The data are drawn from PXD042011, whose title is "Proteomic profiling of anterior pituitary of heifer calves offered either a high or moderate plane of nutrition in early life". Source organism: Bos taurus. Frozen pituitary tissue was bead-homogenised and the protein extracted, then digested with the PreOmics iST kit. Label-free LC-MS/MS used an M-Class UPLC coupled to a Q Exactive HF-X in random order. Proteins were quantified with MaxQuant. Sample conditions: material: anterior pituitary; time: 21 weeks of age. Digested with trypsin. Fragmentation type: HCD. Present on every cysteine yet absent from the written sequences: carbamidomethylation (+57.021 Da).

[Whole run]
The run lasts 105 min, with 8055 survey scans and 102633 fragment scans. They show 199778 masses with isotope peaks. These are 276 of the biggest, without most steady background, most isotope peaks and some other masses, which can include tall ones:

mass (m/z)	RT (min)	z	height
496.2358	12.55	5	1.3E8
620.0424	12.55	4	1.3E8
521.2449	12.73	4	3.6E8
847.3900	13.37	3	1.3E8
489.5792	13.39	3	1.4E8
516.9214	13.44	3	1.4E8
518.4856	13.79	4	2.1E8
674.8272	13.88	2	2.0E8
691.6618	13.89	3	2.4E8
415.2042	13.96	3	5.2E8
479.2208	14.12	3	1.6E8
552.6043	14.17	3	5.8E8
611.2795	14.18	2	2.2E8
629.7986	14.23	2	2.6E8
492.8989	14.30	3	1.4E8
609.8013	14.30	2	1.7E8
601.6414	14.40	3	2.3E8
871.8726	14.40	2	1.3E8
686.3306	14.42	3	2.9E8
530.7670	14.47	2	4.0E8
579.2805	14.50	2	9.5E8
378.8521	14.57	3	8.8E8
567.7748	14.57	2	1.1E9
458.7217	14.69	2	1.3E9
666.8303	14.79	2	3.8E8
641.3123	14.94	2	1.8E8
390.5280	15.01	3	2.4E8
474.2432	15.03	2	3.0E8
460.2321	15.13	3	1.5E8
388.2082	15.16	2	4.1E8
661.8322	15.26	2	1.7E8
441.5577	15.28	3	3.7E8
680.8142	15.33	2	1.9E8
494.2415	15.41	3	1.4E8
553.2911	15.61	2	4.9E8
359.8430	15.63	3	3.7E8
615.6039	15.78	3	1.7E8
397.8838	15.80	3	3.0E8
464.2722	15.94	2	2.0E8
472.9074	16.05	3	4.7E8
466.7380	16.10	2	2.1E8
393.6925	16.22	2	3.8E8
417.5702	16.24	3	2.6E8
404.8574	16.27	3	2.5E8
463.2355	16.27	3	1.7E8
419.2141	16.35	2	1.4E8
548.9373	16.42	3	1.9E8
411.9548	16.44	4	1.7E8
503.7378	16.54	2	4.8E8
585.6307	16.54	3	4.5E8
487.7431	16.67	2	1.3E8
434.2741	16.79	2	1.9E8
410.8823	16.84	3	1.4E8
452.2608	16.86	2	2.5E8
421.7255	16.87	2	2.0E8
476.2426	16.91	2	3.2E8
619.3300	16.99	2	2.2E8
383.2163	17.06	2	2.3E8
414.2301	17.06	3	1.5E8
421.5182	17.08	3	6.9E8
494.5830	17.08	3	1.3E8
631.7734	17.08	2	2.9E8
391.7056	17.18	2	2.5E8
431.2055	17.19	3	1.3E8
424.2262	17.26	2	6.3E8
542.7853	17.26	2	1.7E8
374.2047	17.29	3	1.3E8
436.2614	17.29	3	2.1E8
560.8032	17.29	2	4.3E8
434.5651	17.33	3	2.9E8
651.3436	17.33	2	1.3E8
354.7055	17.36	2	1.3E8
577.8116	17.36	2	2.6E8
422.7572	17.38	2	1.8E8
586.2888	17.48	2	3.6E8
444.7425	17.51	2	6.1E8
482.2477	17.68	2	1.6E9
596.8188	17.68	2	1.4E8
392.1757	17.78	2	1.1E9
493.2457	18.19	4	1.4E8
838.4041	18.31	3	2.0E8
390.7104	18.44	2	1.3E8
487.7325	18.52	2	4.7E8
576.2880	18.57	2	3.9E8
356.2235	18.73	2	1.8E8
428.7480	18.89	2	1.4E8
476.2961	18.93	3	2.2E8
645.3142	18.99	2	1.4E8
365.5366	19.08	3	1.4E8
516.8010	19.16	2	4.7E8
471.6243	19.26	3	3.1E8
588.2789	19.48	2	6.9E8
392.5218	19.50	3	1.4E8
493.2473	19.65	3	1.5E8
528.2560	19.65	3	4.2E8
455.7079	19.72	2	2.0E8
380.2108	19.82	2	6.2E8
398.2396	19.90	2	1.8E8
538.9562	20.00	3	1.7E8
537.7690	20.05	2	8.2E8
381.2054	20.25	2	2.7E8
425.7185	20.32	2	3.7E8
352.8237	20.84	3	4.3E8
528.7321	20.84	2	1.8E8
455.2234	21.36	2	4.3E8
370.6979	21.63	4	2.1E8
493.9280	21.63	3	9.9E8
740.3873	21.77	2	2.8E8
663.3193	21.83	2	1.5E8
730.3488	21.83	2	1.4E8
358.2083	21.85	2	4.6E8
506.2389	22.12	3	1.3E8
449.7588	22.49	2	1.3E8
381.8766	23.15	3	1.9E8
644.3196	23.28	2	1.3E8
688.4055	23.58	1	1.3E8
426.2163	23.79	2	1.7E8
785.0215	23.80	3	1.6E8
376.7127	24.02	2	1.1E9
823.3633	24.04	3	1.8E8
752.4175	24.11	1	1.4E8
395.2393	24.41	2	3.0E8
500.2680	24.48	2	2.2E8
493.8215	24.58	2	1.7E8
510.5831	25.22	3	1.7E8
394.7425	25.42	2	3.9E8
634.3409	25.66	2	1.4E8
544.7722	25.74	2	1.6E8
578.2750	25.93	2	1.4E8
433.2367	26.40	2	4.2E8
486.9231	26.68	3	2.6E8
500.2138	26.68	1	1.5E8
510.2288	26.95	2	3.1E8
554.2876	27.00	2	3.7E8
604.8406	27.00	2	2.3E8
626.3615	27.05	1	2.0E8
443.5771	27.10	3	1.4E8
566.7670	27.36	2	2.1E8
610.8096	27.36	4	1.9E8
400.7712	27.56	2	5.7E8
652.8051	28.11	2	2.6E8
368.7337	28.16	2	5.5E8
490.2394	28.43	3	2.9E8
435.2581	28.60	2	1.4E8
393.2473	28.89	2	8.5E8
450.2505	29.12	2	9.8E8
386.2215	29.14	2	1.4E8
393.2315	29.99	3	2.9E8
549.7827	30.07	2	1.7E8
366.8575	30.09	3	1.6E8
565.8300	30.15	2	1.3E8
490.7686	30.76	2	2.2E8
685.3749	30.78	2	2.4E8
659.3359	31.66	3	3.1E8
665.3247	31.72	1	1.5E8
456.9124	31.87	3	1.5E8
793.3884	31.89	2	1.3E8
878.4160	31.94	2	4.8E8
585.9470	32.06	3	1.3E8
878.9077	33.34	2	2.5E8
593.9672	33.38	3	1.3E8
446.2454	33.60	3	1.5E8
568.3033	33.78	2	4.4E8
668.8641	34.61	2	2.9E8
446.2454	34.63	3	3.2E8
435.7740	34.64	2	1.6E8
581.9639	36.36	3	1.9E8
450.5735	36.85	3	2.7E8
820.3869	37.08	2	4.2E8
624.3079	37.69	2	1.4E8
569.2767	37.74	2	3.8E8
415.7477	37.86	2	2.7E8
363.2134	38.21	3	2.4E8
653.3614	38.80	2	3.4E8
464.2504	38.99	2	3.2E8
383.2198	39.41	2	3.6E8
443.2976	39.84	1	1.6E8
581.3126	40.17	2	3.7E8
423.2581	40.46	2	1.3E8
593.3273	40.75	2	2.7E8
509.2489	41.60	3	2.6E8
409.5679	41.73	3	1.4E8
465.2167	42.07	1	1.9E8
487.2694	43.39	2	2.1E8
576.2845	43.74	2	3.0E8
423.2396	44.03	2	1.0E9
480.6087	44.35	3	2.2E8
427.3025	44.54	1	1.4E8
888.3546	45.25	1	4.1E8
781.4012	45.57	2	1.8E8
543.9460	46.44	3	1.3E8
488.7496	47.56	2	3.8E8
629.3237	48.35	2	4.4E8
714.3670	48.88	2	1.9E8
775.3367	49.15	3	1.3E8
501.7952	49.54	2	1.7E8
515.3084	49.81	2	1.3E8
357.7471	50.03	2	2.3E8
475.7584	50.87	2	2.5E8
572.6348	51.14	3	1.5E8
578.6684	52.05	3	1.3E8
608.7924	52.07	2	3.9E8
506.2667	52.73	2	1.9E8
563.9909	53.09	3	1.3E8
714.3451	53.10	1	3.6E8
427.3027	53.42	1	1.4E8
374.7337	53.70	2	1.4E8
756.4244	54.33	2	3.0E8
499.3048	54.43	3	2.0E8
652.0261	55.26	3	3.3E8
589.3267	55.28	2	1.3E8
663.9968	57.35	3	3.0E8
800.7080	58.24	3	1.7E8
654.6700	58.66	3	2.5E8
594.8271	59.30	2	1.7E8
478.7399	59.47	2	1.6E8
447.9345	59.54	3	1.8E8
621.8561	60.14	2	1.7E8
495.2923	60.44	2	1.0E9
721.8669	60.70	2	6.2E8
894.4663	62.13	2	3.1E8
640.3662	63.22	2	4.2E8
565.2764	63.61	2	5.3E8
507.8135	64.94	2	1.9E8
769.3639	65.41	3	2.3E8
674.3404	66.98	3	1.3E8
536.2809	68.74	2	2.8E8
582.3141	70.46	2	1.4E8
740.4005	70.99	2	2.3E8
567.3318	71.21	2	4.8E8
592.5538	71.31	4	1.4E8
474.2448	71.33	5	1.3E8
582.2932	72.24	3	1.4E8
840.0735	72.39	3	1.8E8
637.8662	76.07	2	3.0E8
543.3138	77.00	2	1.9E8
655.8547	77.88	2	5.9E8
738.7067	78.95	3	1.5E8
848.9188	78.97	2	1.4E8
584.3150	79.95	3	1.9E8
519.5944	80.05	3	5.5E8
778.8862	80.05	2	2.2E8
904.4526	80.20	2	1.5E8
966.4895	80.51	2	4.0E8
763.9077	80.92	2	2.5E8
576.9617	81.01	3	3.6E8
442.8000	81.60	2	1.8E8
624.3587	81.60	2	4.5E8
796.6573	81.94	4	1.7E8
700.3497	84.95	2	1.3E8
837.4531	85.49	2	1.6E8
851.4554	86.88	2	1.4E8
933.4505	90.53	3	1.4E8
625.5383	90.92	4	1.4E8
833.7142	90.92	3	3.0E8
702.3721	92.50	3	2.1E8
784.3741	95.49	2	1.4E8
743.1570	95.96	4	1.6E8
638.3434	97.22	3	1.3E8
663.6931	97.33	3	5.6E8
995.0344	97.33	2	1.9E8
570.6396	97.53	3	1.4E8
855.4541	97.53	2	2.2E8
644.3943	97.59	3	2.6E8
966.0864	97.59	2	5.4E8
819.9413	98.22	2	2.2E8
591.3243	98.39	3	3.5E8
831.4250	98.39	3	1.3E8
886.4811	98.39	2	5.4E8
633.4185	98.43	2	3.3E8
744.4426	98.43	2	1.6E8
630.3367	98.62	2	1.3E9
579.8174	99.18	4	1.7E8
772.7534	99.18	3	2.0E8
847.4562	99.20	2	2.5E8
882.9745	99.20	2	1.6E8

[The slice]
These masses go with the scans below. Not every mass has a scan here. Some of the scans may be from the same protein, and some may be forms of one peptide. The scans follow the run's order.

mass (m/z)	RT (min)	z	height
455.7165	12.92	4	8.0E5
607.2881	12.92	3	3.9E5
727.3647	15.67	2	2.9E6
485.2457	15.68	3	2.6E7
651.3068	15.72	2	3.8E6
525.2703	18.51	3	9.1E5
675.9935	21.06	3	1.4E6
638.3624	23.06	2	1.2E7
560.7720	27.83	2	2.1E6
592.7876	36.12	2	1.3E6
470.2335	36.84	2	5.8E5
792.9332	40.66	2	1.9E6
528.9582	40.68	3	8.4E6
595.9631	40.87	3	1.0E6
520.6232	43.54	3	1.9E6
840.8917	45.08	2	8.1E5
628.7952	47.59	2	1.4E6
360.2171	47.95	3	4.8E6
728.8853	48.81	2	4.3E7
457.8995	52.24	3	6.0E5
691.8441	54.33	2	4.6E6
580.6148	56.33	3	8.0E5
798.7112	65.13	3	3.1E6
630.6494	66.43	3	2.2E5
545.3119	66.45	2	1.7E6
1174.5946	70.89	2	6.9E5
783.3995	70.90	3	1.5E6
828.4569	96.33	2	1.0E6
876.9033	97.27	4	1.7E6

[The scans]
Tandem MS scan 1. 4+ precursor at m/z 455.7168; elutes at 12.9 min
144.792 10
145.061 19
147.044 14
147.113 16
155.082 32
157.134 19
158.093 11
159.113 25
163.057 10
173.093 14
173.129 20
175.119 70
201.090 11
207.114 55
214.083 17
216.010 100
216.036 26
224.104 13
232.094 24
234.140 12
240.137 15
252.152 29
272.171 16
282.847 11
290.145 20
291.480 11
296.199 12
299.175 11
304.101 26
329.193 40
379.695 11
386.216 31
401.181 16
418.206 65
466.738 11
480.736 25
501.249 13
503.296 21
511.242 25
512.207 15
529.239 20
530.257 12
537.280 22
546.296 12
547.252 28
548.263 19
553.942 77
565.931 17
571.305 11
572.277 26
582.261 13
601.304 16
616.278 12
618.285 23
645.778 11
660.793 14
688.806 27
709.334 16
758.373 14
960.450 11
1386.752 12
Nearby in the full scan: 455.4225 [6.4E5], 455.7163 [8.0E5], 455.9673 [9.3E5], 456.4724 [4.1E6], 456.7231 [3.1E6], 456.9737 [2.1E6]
Proposed peptides:
1. VSGSLSGNSANHHADNPR: 90%
Protein: Nipped-B protein (NIPBL, E1BKC4)
Assigned peaks:
y1-NH3: 158.09
a2: 159.11
y1: 175.12
int SGS-H2O: 214.08
int SGS: 232.09
y2: 272.17
y3: 386.22
y4: 501.25
b12-H2O++: 547.25
y5: 572.28
b13-NH3++: 616.28
y13++: 688.81
y6: 709.33
y8: 960.45

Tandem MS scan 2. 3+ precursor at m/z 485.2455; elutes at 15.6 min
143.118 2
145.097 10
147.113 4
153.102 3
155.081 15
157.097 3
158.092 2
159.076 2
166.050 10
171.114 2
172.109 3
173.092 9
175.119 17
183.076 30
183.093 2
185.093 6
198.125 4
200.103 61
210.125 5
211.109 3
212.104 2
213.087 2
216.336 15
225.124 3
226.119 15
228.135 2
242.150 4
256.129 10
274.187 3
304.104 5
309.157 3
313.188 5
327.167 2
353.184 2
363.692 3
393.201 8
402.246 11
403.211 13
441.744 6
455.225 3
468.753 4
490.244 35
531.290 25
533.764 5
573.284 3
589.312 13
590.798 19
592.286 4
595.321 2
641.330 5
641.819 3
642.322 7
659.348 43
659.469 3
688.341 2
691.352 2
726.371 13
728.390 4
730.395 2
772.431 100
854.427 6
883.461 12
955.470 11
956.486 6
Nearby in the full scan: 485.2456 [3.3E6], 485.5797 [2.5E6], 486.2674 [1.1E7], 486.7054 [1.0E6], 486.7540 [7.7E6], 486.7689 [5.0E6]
Proposed peptides:
1. ATTPQTQHVSPMR: 99%
Protein: Elongation factor 1-delta (eef1d, L7R4Y6)
Assigned peaks:
a2: 145.10
b2-H2O: 155.08
y1-NH3: 158.09
b2: 173.09
y1: 175.12
b3-H2O: 256.13
int TPQ-H2O: 309.16
int TPQ: 327.17
b4-H2O: 353.18
y6++: 363.69
y3: 403.21
int PQTQ: 455.23
y4: 490.24
y9-NH3++: 533.76
y5: 589.31
y10++: 590.80
int PQTQH: 592.29
int PQTQHV: 691.35
y6: 726.37
y7: 854.43
y8: 955.47

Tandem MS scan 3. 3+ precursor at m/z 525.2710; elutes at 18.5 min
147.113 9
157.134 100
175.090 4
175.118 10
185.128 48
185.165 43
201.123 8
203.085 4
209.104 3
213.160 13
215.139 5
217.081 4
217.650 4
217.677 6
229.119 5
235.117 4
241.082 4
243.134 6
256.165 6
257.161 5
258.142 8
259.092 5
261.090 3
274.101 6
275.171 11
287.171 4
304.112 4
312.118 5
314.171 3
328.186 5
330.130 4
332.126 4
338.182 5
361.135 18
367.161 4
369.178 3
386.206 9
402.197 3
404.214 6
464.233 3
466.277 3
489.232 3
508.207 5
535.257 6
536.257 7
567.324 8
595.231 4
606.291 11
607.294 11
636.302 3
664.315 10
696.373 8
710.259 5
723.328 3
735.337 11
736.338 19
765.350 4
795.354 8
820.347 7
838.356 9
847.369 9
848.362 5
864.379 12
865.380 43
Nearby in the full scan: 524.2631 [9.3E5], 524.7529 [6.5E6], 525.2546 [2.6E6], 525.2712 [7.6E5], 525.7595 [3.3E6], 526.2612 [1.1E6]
Proposed peptides:
1. INHAAEELETYRK: 90%
Protein: CTAGE family, member 5 (CTAGE5, Q0VCY9)
Assigned peaks:
y1: 147.11
y3: 466.28
y4: 567.32
y5: 696.37
b7: 765.35
Probable second peptide in the scan: ALEEAMEQK [z=2] - b2 185.13, y2 275.17, b3 314.17, y3 404.21, y4 535.26, y5 606.29, y6 735.34, y7 864.38

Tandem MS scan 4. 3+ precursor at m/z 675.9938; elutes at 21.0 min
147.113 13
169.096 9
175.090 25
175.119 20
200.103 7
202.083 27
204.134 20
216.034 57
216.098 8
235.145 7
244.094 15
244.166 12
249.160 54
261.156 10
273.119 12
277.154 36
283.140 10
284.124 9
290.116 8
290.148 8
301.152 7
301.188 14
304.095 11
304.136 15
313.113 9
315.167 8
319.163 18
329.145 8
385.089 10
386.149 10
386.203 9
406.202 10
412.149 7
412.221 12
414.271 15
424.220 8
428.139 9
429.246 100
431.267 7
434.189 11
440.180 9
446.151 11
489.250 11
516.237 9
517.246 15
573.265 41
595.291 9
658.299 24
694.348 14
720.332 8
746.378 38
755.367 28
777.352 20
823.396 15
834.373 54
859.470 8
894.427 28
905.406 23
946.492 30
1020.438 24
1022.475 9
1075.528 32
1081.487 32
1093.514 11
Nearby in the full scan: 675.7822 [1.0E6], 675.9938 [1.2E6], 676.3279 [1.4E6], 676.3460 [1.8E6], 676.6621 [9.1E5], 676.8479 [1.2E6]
Proposed peptides:
1. MASNLPSTADSSHQAVPANK: 90%
Protein: Spermatogenesis associated serine rich 2 like (SPATS2L, A0A3Q1NMR2)
Assigned peaks:
y1: 147.11
a2: 175.09
y2: 261.16
int ASN: 273.12
int PAN: 283.14
b3: 290.12
y3-NH3: 315.17
b4-H2O: 386.15
int ASNL: 386.20
y4-NH3: 412.22
y8-NH3++: 424.22
y4: 429.25
a5: 489.25
b5: 517.25
y15++: 755.37

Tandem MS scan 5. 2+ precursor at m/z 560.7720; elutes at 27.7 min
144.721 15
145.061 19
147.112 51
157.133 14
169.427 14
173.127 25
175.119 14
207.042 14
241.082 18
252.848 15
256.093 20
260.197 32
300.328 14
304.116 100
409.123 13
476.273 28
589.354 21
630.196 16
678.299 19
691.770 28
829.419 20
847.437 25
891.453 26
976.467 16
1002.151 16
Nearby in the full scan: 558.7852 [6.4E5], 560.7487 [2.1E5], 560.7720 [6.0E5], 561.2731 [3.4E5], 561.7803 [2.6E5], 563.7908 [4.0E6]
Proposed peptides:
1. GSEEELTDIK: 99%
Protein: DnaJ homolog subfamily C member 9 (DNAJC9, A0A3Q1NAY5)
Assigned peaks:
b2: 145.06
y1: 147.11
b3-H2O: 256.09
y2: 260.20
y4: 476.27
y5: 589.35
y7-H2O: 829.42
y7: 847.44
y8: 976.47

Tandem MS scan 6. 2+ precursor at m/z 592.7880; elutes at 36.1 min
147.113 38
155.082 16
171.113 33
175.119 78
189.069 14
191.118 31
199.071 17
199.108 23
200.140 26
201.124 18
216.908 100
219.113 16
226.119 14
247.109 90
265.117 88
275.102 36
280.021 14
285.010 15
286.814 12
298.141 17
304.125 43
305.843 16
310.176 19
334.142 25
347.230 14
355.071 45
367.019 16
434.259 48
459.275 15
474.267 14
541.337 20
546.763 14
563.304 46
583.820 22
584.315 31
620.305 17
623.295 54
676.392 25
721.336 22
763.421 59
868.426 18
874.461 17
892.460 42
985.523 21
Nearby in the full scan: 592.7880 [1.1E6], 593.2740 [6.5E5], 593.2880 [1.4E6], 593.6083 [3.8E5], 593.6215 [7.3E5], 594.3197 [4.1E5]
Proposed peptides:
1. EYESLESSLK: 99%
Protein: CTAGE family, member 5 (CTAGE5, Q0VCY9)
Assigned peaks:
y1: 147.11
a2: 265.12
b2-H2O: 275.10
y3: 347.23
y4: 434.26
y5: 563.30
y6: 676.39
y7: 763.42
y8-H2O: 874.46
y8: 892.46

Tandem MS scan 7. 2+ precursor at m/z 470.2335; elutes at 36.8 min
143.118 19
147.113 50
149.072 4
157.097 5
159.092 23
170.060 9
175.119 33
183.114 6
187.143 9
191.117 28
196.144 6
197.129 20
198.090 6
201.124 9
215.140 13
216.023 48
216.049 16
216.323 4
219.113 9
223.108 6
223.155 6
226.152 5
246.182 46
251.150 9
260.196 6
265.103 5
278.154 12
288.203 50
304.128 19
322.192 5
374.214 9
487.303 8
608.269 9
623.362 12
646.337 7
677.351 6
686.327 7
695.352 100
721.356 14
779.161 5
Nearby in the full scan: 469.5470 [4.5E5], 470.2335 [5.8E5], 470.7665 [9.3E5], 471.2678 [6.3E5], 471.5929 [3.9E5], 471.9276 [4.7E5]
Proposed peptides:
1. AFLNTDMK: 95%
Protein: MAP7 domain containing 3 (MAP7D3, F1N469)
Assigned peaks:
y1: 147.11
a2: 191.12
b2: 219.11
y2: 278.15
y5: 608.27
y6: 721.36

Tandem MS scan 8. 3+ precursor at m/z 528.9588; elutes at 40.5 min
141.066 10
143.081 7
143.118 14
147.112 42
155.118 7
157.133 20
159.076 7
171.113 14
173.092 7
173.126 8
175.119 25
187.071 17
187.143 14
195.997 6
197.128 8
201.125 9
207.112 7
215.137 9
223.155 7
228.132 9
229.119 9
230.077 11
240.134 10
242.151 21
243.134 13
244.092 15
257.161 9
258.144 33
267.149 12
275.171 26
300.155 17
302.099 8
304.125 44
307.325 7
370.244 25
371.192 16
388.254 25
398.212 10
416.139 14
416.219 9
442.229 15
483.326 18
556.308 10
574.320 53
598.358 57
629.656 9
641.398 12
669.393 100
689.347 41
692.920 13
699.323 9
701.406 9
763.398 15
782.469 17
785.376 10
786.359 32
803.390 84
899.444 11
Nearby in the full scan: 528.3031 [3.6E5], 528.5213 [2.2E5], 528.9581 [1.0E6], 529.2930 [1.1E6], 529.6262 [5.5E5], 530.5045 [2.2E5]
Proposed peptides:
1. KVAAIDALNDGELQK: 99%
Protein: Heat shock 70kD protein binding protein (ST13, A7E3S8)
Assigned peaks:
int AA: 143.08
int VA-CO: 143.12
y1: 147.11
int DA-CO: 159.08
int VA: 171.11
int DA: 187.07
int ID-CO: 201.13
int EL-CO: 215.14
int LN: 228.13
int ID: 229.12
int ND: 230.08
int LQ: 242.15
int EL: 243.13
y2-H2O: 257.16
y2-NH3: 258.14
y2: 275.17
int AID: 300.16
int DGE: 302.10
b4: 370.24
int ELQ: 371.19
y3: 388.25
int NDGE: 416.14
b5: 483.33
y5-H2O: 556.31
y5: 574.32
b6: 598.36
a7: 641.40
b7: 669.39
y6: 689.35
b8: 782.47
y7-H2O: 785.38
y7-NH3: 786.36
y7: 803.39
y8-NH3: 899.44

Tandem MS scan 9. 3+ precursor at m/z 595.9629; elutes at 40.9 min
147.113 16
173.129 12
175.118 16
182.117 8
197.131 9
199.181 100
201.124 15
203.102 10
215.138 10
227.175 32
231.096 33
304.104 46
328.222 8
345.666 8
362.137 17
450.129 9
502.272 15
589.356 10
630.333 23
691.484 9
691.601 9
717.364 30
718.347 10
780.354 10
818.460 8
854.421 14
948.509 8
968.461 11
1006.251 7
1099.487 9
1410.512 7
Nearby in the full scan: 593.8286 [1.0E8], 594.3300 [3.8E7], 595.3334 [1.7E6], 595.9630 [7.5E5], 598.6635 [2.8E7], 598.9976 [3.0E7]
Proposed peptides:
1. LLTEMVMNHSQGGAAAR: 99%
Protein: Golgi associated, gamma adaptin ear containing, ARF binding protein 1 (GGA1, F6RN30)
Assigned peaks:
y1: 175.12
a2: 199.18
int TE-CO: 203.10
int LT: 215.14
b2: 227.18
int TE: 231.10
b3: 328.22
int TEM: 362.14
y6: 502.27
y7: 630.33
y8: 717.36
y15++: 780.35
y9: 854.42
y10: 968.46

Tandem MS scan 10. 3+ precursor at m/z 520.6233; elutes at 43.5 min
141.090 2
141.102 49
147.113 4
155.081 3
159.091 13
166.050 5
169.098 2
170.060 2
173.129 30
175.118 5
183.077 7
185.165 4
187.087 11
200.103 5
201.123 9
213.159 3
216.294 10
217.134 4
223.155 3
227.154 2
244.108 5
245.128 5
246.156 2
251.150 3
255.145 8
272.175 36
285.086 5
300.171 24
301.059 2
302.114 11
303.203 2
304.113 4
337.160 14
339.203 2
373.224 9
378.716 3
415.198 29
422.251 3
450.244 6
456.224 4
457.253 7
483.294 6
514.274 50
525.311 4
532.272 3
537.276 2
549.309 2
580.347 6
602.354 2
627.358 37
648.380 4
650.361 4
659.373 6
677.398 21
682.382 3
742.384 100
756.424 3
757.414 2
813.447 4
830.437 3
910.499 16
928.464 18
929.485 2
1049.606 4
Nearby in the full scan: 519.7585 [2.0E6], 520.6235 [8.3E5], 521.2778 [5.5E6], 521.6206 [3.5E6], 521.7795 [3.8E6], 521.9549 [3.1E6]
Proposed peptides:
1. SLAQHIPGPGGIEGVK: 90%
Protein: Syntaxin-binding protein 5 (STXBP5, E1BNK4)
Assigned peaks:
y1: 147.11
a2: 173.13
b2: 201.12
y3: 303.20
y8++: 378.72
b5: 537.28
y6: 602.35
b6: 650.36
y7: 659.37
y8: 756.42
y9: 813.45
y10: 910.50

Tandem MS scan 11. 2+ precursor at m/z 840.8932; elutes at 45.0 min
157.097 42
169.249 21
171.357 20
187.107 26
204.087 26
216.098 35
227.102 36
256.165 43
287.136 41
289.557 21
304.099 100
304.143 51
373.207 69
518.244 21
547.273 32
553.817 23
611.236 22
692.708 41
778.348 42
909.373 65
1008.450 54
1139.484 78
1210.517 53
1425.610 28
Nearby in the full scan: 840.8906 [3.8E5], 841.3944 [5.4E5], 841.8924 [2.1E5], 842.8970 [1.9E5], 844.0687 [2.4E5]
Proposed peptides:
1. GVVSQAMVMCASSPEK: 99%
Protein: Aminoacyl tRNA synthetase complex interacting multifunctional protein 1 (AIMP1, Q3ZBX5)
Assigned peaks:
b2: 157.10
int VS: 187.11
int SQ: 216.10
int PE: 227.10
b3: 256.17
int SQA: 287.14
y3: 373.21
y5: 547.27
y7: 778.35
y8: 909.37
y9: 1008.45
y10: 1139.48
y11: 1210.52
y13: 1425.61

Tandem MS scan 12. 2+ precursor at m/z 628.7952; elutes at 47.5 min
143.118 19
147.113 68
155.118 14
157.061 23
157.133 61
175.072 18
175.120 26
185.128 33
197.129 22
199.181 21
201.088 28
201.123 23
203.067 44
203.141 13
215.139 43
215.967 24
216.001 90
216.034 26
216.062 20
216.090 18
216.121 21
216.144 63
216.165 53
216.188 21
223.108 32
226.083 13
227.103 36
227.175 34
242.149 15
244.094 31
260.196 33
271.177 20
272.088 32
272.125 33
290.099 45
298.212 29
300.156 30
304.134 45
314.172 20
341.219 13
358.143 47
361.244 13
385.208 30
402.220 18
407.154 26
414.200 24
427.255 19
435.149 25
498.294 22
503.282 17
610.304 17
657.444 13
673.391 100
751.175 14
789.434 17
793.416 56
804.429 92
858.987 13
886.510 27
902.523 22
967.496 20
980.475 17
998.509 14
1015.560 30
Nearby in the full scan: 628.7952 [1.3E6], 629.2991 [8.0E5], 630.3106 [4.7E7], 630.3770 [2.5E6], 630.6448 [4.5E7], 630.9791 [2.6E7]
Proposed peptides:
1. SDSYMGLDQIK: 99%
Protein: Translocation protein SEC63 homolog (SEC63, A0AAA9TG38)
Assigned peaks:
y1: 147.11
a2: 175.07
b2: 203.07
y2: 260.20
b3-H2O: 272.09
b3: 290.10
int GLDQ: 414.20
b4-H2O: 435.15
y4: 503.28
y6: 673.39
y7: 804.43
y8: 967.50

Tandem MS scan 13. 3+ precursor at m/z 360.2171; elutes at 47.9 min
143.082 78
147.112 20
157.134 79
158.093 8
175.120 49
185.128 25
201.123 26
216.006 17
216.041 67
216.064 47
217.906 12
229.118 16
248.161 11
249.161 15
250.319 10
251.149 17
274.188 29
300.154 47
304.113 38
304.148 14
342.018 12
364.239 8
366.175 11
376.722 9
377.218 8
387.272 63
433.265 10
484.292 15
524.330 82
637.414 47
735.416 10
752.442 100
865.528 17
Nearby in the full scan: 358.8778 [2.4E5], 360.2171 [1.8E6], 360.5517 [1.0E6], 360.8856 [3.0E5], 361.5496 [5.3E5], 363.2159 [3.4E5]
Proposed peptides:
1. AAALDLHLVR: 99%
Protein: Elongation factor 1-delta (eef1d, L7R4Y6)
Assigned peaks:
b2: 143.08
int AL-CO: 157.13
y1-NH3: 158.09
y1: 175.12
int AL: 185.13
int LD-CO: 201.12
int LD: 229.12
int LH: 251.15
y2: 274.19
int ALD: 300.15
int DLH: 366.18
y6++: 376.72
y3: 387.27
y7++: 433.27
y4: 524.33
y5: 637.41
y6-NH3: 735.42
y6: 752.44
y7: 865.53

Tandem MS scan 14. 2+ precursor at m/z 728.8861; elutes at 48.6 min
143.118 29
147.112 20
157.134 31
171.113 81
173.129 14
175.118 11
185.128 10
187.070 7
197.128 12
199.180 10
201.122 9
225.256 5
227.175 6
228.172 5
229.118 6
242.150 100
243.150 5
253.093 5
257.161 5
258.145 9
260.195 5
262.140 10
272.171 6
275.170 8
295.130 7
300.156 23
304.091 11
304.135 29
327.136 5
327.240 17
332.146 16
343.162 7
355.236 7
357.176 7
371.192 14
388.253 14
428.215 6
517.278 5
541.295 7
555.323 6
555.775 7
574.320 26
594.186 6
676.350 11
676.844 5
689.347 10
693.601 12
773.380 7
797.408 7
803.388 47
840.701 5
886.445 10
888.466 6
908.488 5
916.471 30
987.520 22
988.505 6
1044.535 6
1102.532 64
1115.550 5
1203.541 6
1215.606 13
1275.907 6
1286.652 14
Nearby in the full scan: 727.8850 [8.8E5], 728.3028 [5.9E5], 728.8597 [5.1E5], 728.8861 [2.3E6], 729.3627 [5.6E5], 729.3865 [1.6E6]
Against scan 8, this peptide measures about 128.10 Da lighter. The peaks in common include scan 8's y1, y2, y3, y5, y6 and y7. Shifted by that mass: scan 8's b4 to 242.15 (b3 here), b5 to 355.24 (b4 here), b7 to 541.30 (b6 here).
Proposed peptides:
1. VAAIDALNDGELQK: 99%
Protein: Heat shock 70kD protein binding protein (ST13, A7E3S8)
Assigned peaks:
a2: 143.12
y1: 147.11
int AI-CO: 157.13
b2: 171.11
int AI: 185.13
int DA: 187.07
int ID-CO: 201.12
int ID: 229.12
b3: 242.15
y2-H2O: 257.16
y2-NH3: 258.15
y2: 275.17
int AID: 300.16
a4: 327.24
int LND: 343.16
b4: 355.24
int ELQ: 371.19
y3: 388.25
int GELQ: 428.22
b6: 541.30
y5: 574.32
y6: 689.35
y7: 803.39
y8: 916.47
y9: 987.52
y10: 1102.53
y11: 1215.61
y12: 1286.65

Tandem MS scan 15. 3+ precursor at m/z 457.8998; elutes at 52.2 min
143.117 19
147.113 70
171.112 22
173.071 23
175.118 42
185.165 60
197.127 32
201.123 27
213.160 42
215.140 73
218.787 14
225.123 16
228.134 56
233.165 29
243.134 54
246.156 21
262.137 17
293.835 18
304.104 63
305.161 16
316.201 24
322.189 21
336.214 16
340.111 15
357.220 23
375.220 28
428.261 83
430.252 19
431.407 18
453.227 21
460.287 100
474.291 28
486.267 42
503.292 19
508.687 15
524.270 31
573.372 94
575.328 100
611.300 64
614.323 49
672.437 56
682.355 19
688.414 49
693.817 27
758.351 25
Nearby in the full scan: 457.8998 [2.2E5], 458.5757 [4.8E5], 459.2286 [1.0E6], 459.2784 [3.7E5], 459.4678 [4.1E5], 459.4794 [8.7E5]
Proposed peptides:
1. RISEQFSAMFR: 99%
Protein: Tubulin beta-6 chain (TUBB6, Q2HJ81)
Assigned peaks:
y1: 175.12
y2-NH3: 305.16
y2: 322.19
b3: 357.22
y3: 453.23
b4: 486.27
y4: 524.27
y5: 611.30
b5: 614.32
y6: 758.35
Probable second peptide in the scan: AGVIFPVGR [z=2] - b3 228.13, y4 428.26, y5 575.33, y6 688.41

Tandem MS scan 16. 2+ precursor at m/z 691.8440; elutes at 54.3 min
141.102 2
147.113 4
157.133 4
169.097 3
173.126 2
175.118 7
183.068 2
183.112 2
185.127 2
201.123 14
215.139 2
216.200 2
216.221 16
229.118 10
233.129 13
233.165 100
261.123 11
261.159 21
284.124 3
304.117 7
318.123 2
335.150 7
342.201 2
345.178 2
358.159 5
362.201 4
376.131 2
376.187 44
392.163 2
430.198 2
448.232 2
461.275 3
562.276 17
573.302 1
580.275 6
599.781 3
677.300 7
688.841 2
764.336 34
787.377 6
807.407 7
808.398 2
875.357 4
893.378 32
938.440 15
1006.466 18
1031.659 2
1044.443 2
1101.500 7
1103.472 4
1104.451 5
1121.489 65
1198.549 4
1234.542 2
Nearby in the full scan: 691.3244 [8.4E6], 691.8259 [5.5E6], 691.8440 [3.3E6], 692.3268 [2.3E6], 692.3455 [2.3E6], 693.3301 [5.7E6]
Proposed peptides:
1. LAPYMNLSMSQK: 90%
Protein: NADH-ubiquinone oxidoreductase chain 5 (MT-ND5, P03920)
Assigned peaks:
y1: 147.11
a2: 157.13
b2: 185.13
y3-NH3: 345.18
y3: 362.20
y5: 580.28
y10++: 599.78
y7: 807.41
y8: 938.44
y9: 1101.50
y10: 1198.55
Probable second peptide in the scan: FIDLESDNLCR [z=2] - y1 175.12, b2 261.16, y2 335.15, b3 376.19, y3 448.23, y4 562.28, y5 677.30, y6 764.34, y7 893.38, y9 1121.49

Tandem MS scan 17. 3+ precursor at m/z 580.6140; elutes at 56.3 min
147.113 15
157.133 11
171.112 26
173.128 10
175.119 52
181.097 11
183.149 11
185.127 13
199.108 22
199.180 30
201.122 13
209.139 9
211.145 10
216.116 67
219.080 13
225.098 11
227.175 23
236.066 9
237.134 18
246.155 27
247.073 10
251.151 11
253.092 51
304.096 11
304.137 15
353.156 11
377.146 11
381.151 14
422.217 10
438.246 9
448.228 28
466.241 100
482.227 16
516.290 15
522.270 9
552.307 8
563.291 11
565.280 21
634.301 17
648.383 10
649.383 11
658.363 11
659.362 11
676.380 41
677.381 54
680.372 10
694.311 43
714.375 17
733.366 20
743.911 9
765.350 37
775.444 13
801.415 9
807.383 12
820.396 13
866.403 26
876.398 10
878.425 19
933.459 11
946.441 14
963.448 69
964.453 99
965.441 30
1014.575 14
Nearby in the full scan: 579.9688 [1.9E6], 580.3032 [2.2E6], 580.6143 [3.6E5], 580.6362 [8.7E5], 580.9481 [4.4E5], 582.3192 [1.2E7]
Proposed peptides:
1. EHPGVNVEALAEESMK: 90%
Protein: MAP7 domain containing 3 (MAP7D3, F1N469)
Assigned peaks:
y1: 147.11
b6: 634.30
y6: 694.31
b7: 733.37
y7: 807.38
y8: 878.43
b9: 933.46
Probable second peptide in the scan: HGGTIPIVPTAEFQDR [z=3] - y1 175.12, b4 353.16, b5 466.24, b7 676.38, y7 866.40

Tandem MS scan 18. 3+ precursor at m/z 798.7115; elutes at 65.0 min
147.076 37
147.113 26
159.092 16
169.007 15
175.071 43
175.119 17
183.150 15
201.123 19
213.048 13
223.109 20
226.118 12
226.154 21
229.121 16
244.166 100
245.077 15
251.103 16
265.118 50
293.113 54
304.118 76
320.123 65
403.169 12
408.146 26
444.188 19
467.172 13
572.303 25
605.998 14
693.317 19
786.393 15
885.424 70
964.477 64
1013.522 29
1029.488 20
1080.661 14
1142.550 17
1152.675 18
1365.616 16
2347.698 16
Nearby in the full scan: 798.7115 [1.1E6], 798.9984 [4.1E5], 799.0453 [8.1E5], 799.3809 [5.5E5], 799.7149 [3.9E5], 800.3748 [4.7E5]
Proposed peptides: no peptide assigned

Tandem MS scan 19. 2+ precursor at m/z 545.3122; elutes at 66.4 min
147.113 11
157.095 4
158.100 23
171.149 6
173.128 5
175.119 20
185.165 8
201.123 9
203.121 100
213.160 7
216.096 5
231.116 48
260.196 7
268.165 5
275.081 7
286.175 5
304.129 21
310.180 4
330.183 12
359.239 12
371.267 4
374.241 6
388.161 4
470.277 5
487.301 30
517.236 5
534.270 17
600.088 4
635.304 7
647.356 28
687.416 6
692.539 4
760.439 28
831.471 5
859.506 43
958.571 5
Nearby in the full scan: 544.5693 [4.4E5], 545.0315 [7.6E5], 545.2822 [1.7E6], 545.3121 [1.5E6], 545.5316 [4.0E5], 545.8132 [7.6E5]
Proposed peptides:
1. MVVLLCNLK: 99%
Protein: Aminoacyl tRNA synthetase complex interacting multifunctional protein 1 (AIMP1, Q3ZBX5)
Assigned peaks:
y1: 147.11
int VL-CO: 185.17
a2: 203.12
int VL: 213.16
b2: 231.12
y2: 260.20
int CN: 275.08
b3: 330.18
y3: 374.24
int LCN: 388.16
y4: 534.27
y5: 647.36
y6: 760.44
y7: 859.51
y8: 958.57

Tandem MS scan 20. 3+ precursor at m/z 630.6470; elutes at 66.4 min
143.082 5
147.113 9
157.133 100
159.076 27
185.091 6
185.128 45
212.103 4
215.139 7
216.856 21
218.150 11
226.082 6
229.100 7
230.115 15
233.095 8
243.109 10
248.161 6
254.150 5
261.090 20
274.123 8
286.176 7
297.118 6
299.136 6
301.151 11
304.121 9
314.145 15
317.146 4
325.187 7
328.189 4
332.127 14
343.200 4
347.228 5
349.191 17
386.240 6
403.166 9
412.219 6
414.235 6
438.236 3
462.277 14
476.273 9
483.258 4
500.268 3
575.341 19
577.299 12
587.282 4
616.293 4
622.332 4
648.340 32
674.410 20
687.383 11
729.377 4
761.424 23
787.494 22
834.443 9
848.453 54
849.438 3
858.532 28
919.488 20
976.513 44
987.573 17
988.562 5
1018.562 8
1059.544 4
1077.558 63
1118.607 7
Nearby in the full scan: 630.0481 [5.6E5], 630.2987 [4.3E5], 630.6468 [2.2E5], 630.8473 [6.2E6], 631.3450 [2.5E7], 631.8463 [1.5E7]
Proposed peptides:
1. LNGSAKPQGSGNEADLMAK isolated at M+2: 80%
2. anything else: 20%
Protein: Spermatogenesis associated serine rich 2 like (SPATS2L, A0A3Q1NMR2), if the peptide is right
Assigned peaks:
y1: 147.11
y2: 218.15
y3: 349.19
y4: 462.28
y5: 577.30
y6: 648.34

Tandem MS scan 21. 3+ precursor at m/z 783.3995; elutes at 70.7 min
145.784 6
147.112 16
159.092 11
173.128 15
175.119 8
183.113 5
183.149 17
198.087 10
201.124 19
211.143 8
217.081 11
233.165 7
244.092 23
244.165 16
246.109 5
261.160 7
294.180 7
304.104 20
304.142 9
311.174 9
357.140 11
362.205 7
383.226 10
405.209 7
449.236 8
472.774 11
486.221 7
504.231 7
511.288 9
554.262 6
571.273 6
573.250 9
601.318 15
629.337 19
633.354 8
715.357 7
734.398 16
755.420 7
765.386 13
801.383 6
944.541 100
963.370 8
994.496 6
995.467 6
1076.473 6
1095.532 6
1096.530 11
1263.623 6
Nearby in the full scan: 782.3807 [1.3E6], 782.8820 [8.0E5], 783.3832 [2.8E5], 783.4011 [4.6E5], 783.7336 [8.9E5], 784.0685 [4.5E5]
Proposed peptides:
1. TDSTVSENEIQSIPITAISSGAK: 90%
Protein: Aminoacyl tRNA synthetase complex interacting multifunctional protein 1 (AIMP1, Q3ZBX5)
Assigned peaks:
y1: 147.11
y2-NH3: 201.12
b2: 217.08
y4: 362.21
int PITA: 383.23
y5: 449.24
y10++: 472.77
b5-H2O: 486.22
b5: 504.23
b6-H2O: 573.25
y7: 633.35
y8: 734.40
y10: 944.54
b10: 1076.47

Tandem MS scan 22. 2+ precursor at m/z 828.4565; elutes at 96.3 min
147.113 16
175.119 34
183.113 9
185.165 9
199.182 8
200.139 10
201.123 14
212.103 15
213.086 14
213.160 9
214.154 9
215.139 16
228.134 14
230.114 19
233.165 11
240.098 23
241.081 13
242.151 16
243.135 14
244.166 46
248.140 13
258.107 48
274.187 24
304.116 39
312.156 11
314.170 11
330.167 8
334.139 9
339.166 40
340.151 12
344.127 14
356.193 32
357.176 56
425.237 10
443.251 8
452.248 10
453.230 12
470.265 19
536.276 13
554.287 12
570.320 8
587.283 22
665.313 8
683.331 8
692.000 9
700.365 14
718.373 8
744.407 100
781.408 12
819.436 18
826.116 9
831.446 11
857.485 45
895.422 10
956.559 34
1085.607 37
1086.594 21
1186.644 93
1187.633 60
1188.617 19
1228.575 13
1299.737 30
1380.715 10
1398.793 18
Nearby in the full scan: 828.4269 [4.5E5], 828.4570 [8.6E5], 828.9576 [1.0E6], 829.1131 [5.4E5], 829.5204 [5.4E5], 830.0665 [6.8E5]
Proposed peptides:
1. QEVITEVIPMLEVR: 99%
Protein: Syntaxin-binding protein 5 (STXBP5, E1BNK4)
Assigned peaks:
y1: 175.12
int VI-CO: 185.17
int VI: 213.16
int IT: 215.14
a2: 230.11
b2-H2O: 240.10
b2-NH3: 241.08
int LE: 243.14
b2: 258.11
y2: 274.19
int TEV-H2O: 312.16
int TEV: 330.17
b3-H2O: 339.17
b3-NH3: 340.15
b3: 357.18
int EVIT: 443.25
b4-H2O: 452.25
b4-NH3: 453.23
b4: 470.27
b5-NH3: 554.29
b6-NH3: 683.33
y6: 744.41
b7-H2O: 781.41
prec-H2O++: 819.44
y7: 857.49
y8: 956.56
y9: 1085.61
y10: 1186.64
y11: 1299.74
y12: 1398.79

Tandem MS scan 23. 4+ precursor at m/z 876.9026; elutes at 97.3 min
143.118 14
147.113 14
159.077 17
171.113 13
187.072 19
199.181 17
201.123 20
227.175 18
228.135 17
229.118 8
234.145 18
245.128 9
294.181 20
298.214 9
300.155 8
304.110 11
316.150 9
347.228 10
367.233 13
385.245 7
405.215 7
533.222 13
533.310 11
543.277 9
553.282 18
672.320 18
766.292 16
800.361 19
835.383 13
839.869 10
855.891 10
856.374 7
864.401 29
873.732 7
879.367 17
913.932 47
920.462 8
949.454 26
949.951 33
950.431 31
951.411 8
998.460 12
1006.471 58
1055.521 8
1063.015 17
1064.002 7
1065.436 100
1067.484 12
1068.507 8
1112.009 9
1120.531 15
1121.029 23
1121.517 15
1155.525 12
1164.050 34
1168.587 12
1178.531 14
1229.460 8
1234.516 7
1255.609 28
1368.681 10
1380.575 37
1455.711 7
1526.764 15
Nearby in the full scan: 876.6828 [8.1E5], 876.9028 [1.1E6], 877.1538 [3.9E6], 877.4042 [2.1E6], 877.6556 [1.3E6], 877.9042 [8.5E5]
Proposed peptides:
1. DALKDEYDDLSDLNAVQMESVREWEMQFK: 99%
Protein: Membrane-associated progesterone receptor component 1 (PGRMC2, F6QJJ8)
Assigned peaks:
int AV-CO: 143.12
y1: 147.11
a2: 159.08
int AV: 171.11
b2: 187.07
int LS: 201.12
int LN: 228.14
int DL: 229.12
y2: 294.18
b3: 300.16
int DLS: 316.15
y3-NH3: 405.22
b9++: 533.22
b5: 543.28
y4: 553.28
b6: 672.32
y12++: 800.36
b7: 835.38
b15++: 839.87
y13-NH3++: 855.89
y13++: 864.40
y14++: 913.93
y15++: 949.45
y15++ isotope: 949.95
y16++: 1006.47
y17++: 1063.02
b9: 1065.44
y18-NH3++: 1112.01
y18++: 1120.53
y18++ isotope: 1121.03
y19-NH3++: 1155.53
y19++: 1164.05
b10: 1178.53
b12: 1380.58

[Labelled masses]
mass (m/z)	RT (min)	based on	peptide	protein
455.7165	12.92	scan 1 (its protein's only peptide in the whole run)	VSGSLSGNSANHHADNPR	NIPBL (rests on one peptide)
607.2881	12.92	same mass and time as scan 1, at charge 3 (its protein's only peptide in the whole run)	VSGSLSGNSANHHADNPR	NIPBL (rests on one peptide)
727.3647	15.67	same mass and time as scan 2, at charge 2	ATTPQTQHVSPMR	eef1d
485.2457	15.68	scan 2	ATTPQTQHVSPMR	eef1d
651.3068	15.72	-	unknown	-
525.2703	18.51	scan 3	INHAAEELETYRK	CTAGE5
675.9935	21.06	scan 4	MASNLPSTADSSHQAVPANK	SPATS2L
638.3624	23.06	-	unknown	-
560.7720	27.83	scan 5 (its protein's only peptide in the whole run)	GSEEELTDIK	DNAJC9 (rests on one peptide)
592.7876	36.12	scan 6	EYESLESSLK	CTAGE5
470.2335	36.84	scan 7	AFLNTDMK	MAP7D3
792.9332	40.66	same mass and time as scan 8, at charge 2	KVAAIDALNDGELQK	ST13
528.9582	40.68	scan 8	KVAAIDALNDGELQK	ST13
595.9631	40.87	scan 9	LLTEMVMNHSQGGAAAR	GGA1
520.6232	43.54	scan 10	SLAQHIPGPGGIEGVK	STXBP5
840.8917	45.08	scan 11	GVVSQAMVMCASSPEK	AIMP1
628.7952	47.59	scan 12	SDSYMGLDQIK	SEC63
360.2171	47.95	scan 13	AAALDLHLVR	eef1d
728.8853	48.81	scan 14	VAAIDALNDGELQK	ST13
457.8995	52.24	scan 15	RISEQFSAMFR	TUBB6
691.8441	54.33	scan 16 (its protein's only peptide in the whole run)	LAPYMNLSMSQK	MT-ND5 (rests on one peptide)
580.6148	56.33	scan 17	EHPGVNVEALAEESMK	MAP7D3
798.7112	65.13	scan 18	unknown	-
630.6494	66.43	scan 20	LNGSAKPQGSGNEADLMAK isolated at M+2 (uncertain)	SPATS2L, if the peptide is right
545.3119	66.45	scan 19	MVVLLCNLK	AIMP1
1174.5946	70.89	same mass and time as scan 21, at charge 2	TDSTVSENEIQSIPITAISSGAK	AIMP1
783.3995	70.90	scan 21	TDSTVSENEIQSIPITAISSGAK	AIMP1
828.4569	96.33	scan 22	QEVITEVIPMLEVR	STXBP5
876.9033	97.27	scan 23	DALKDEYDDLSDLNAVQMESVREWEMQFK	PGRMC2

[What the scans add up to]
- Scans 2 and 13: 2 peptides of Elongation factor 1-delta (eef1d, L7R4Y6). These scans cover residues 236-245 and 524-536 of its 680 residues.
- Scans 3 and 6: 2 peptides of CTAGE family, member 5 (CTAGE5, Q0VCY9). These scans cover residues 101-110 and 427-439 of its 810 residues.
- Scans 7 and 17: 2 peptides of MAP7 domain containing 3 (MAP7D3, F1N469). These scans cover residues 357-372 and 733-740 of its 762 residues.
- Scans 8 and 14: 2 peptides of Heat shock 70kD protein binding protein (ST13, A7E3S8). These scans cover residues 118-132 of its 369 residues.
- Scans 10 and 22: 2 peptides of Syntaxin-binding protein 5 (STXBP5, E1BNK4). These scans cover residues 534-547 and 1076-1091 of its 1151 residues.
- Scans 11, 19 and 21: 3 peptides of Aminoacyl tRNA synthetase complex interacting multifunctional protein 1 (AIMP1, Q3ZBX5). These scans cover residues 97-119, 216-224 and 230-245 of its 322 residues.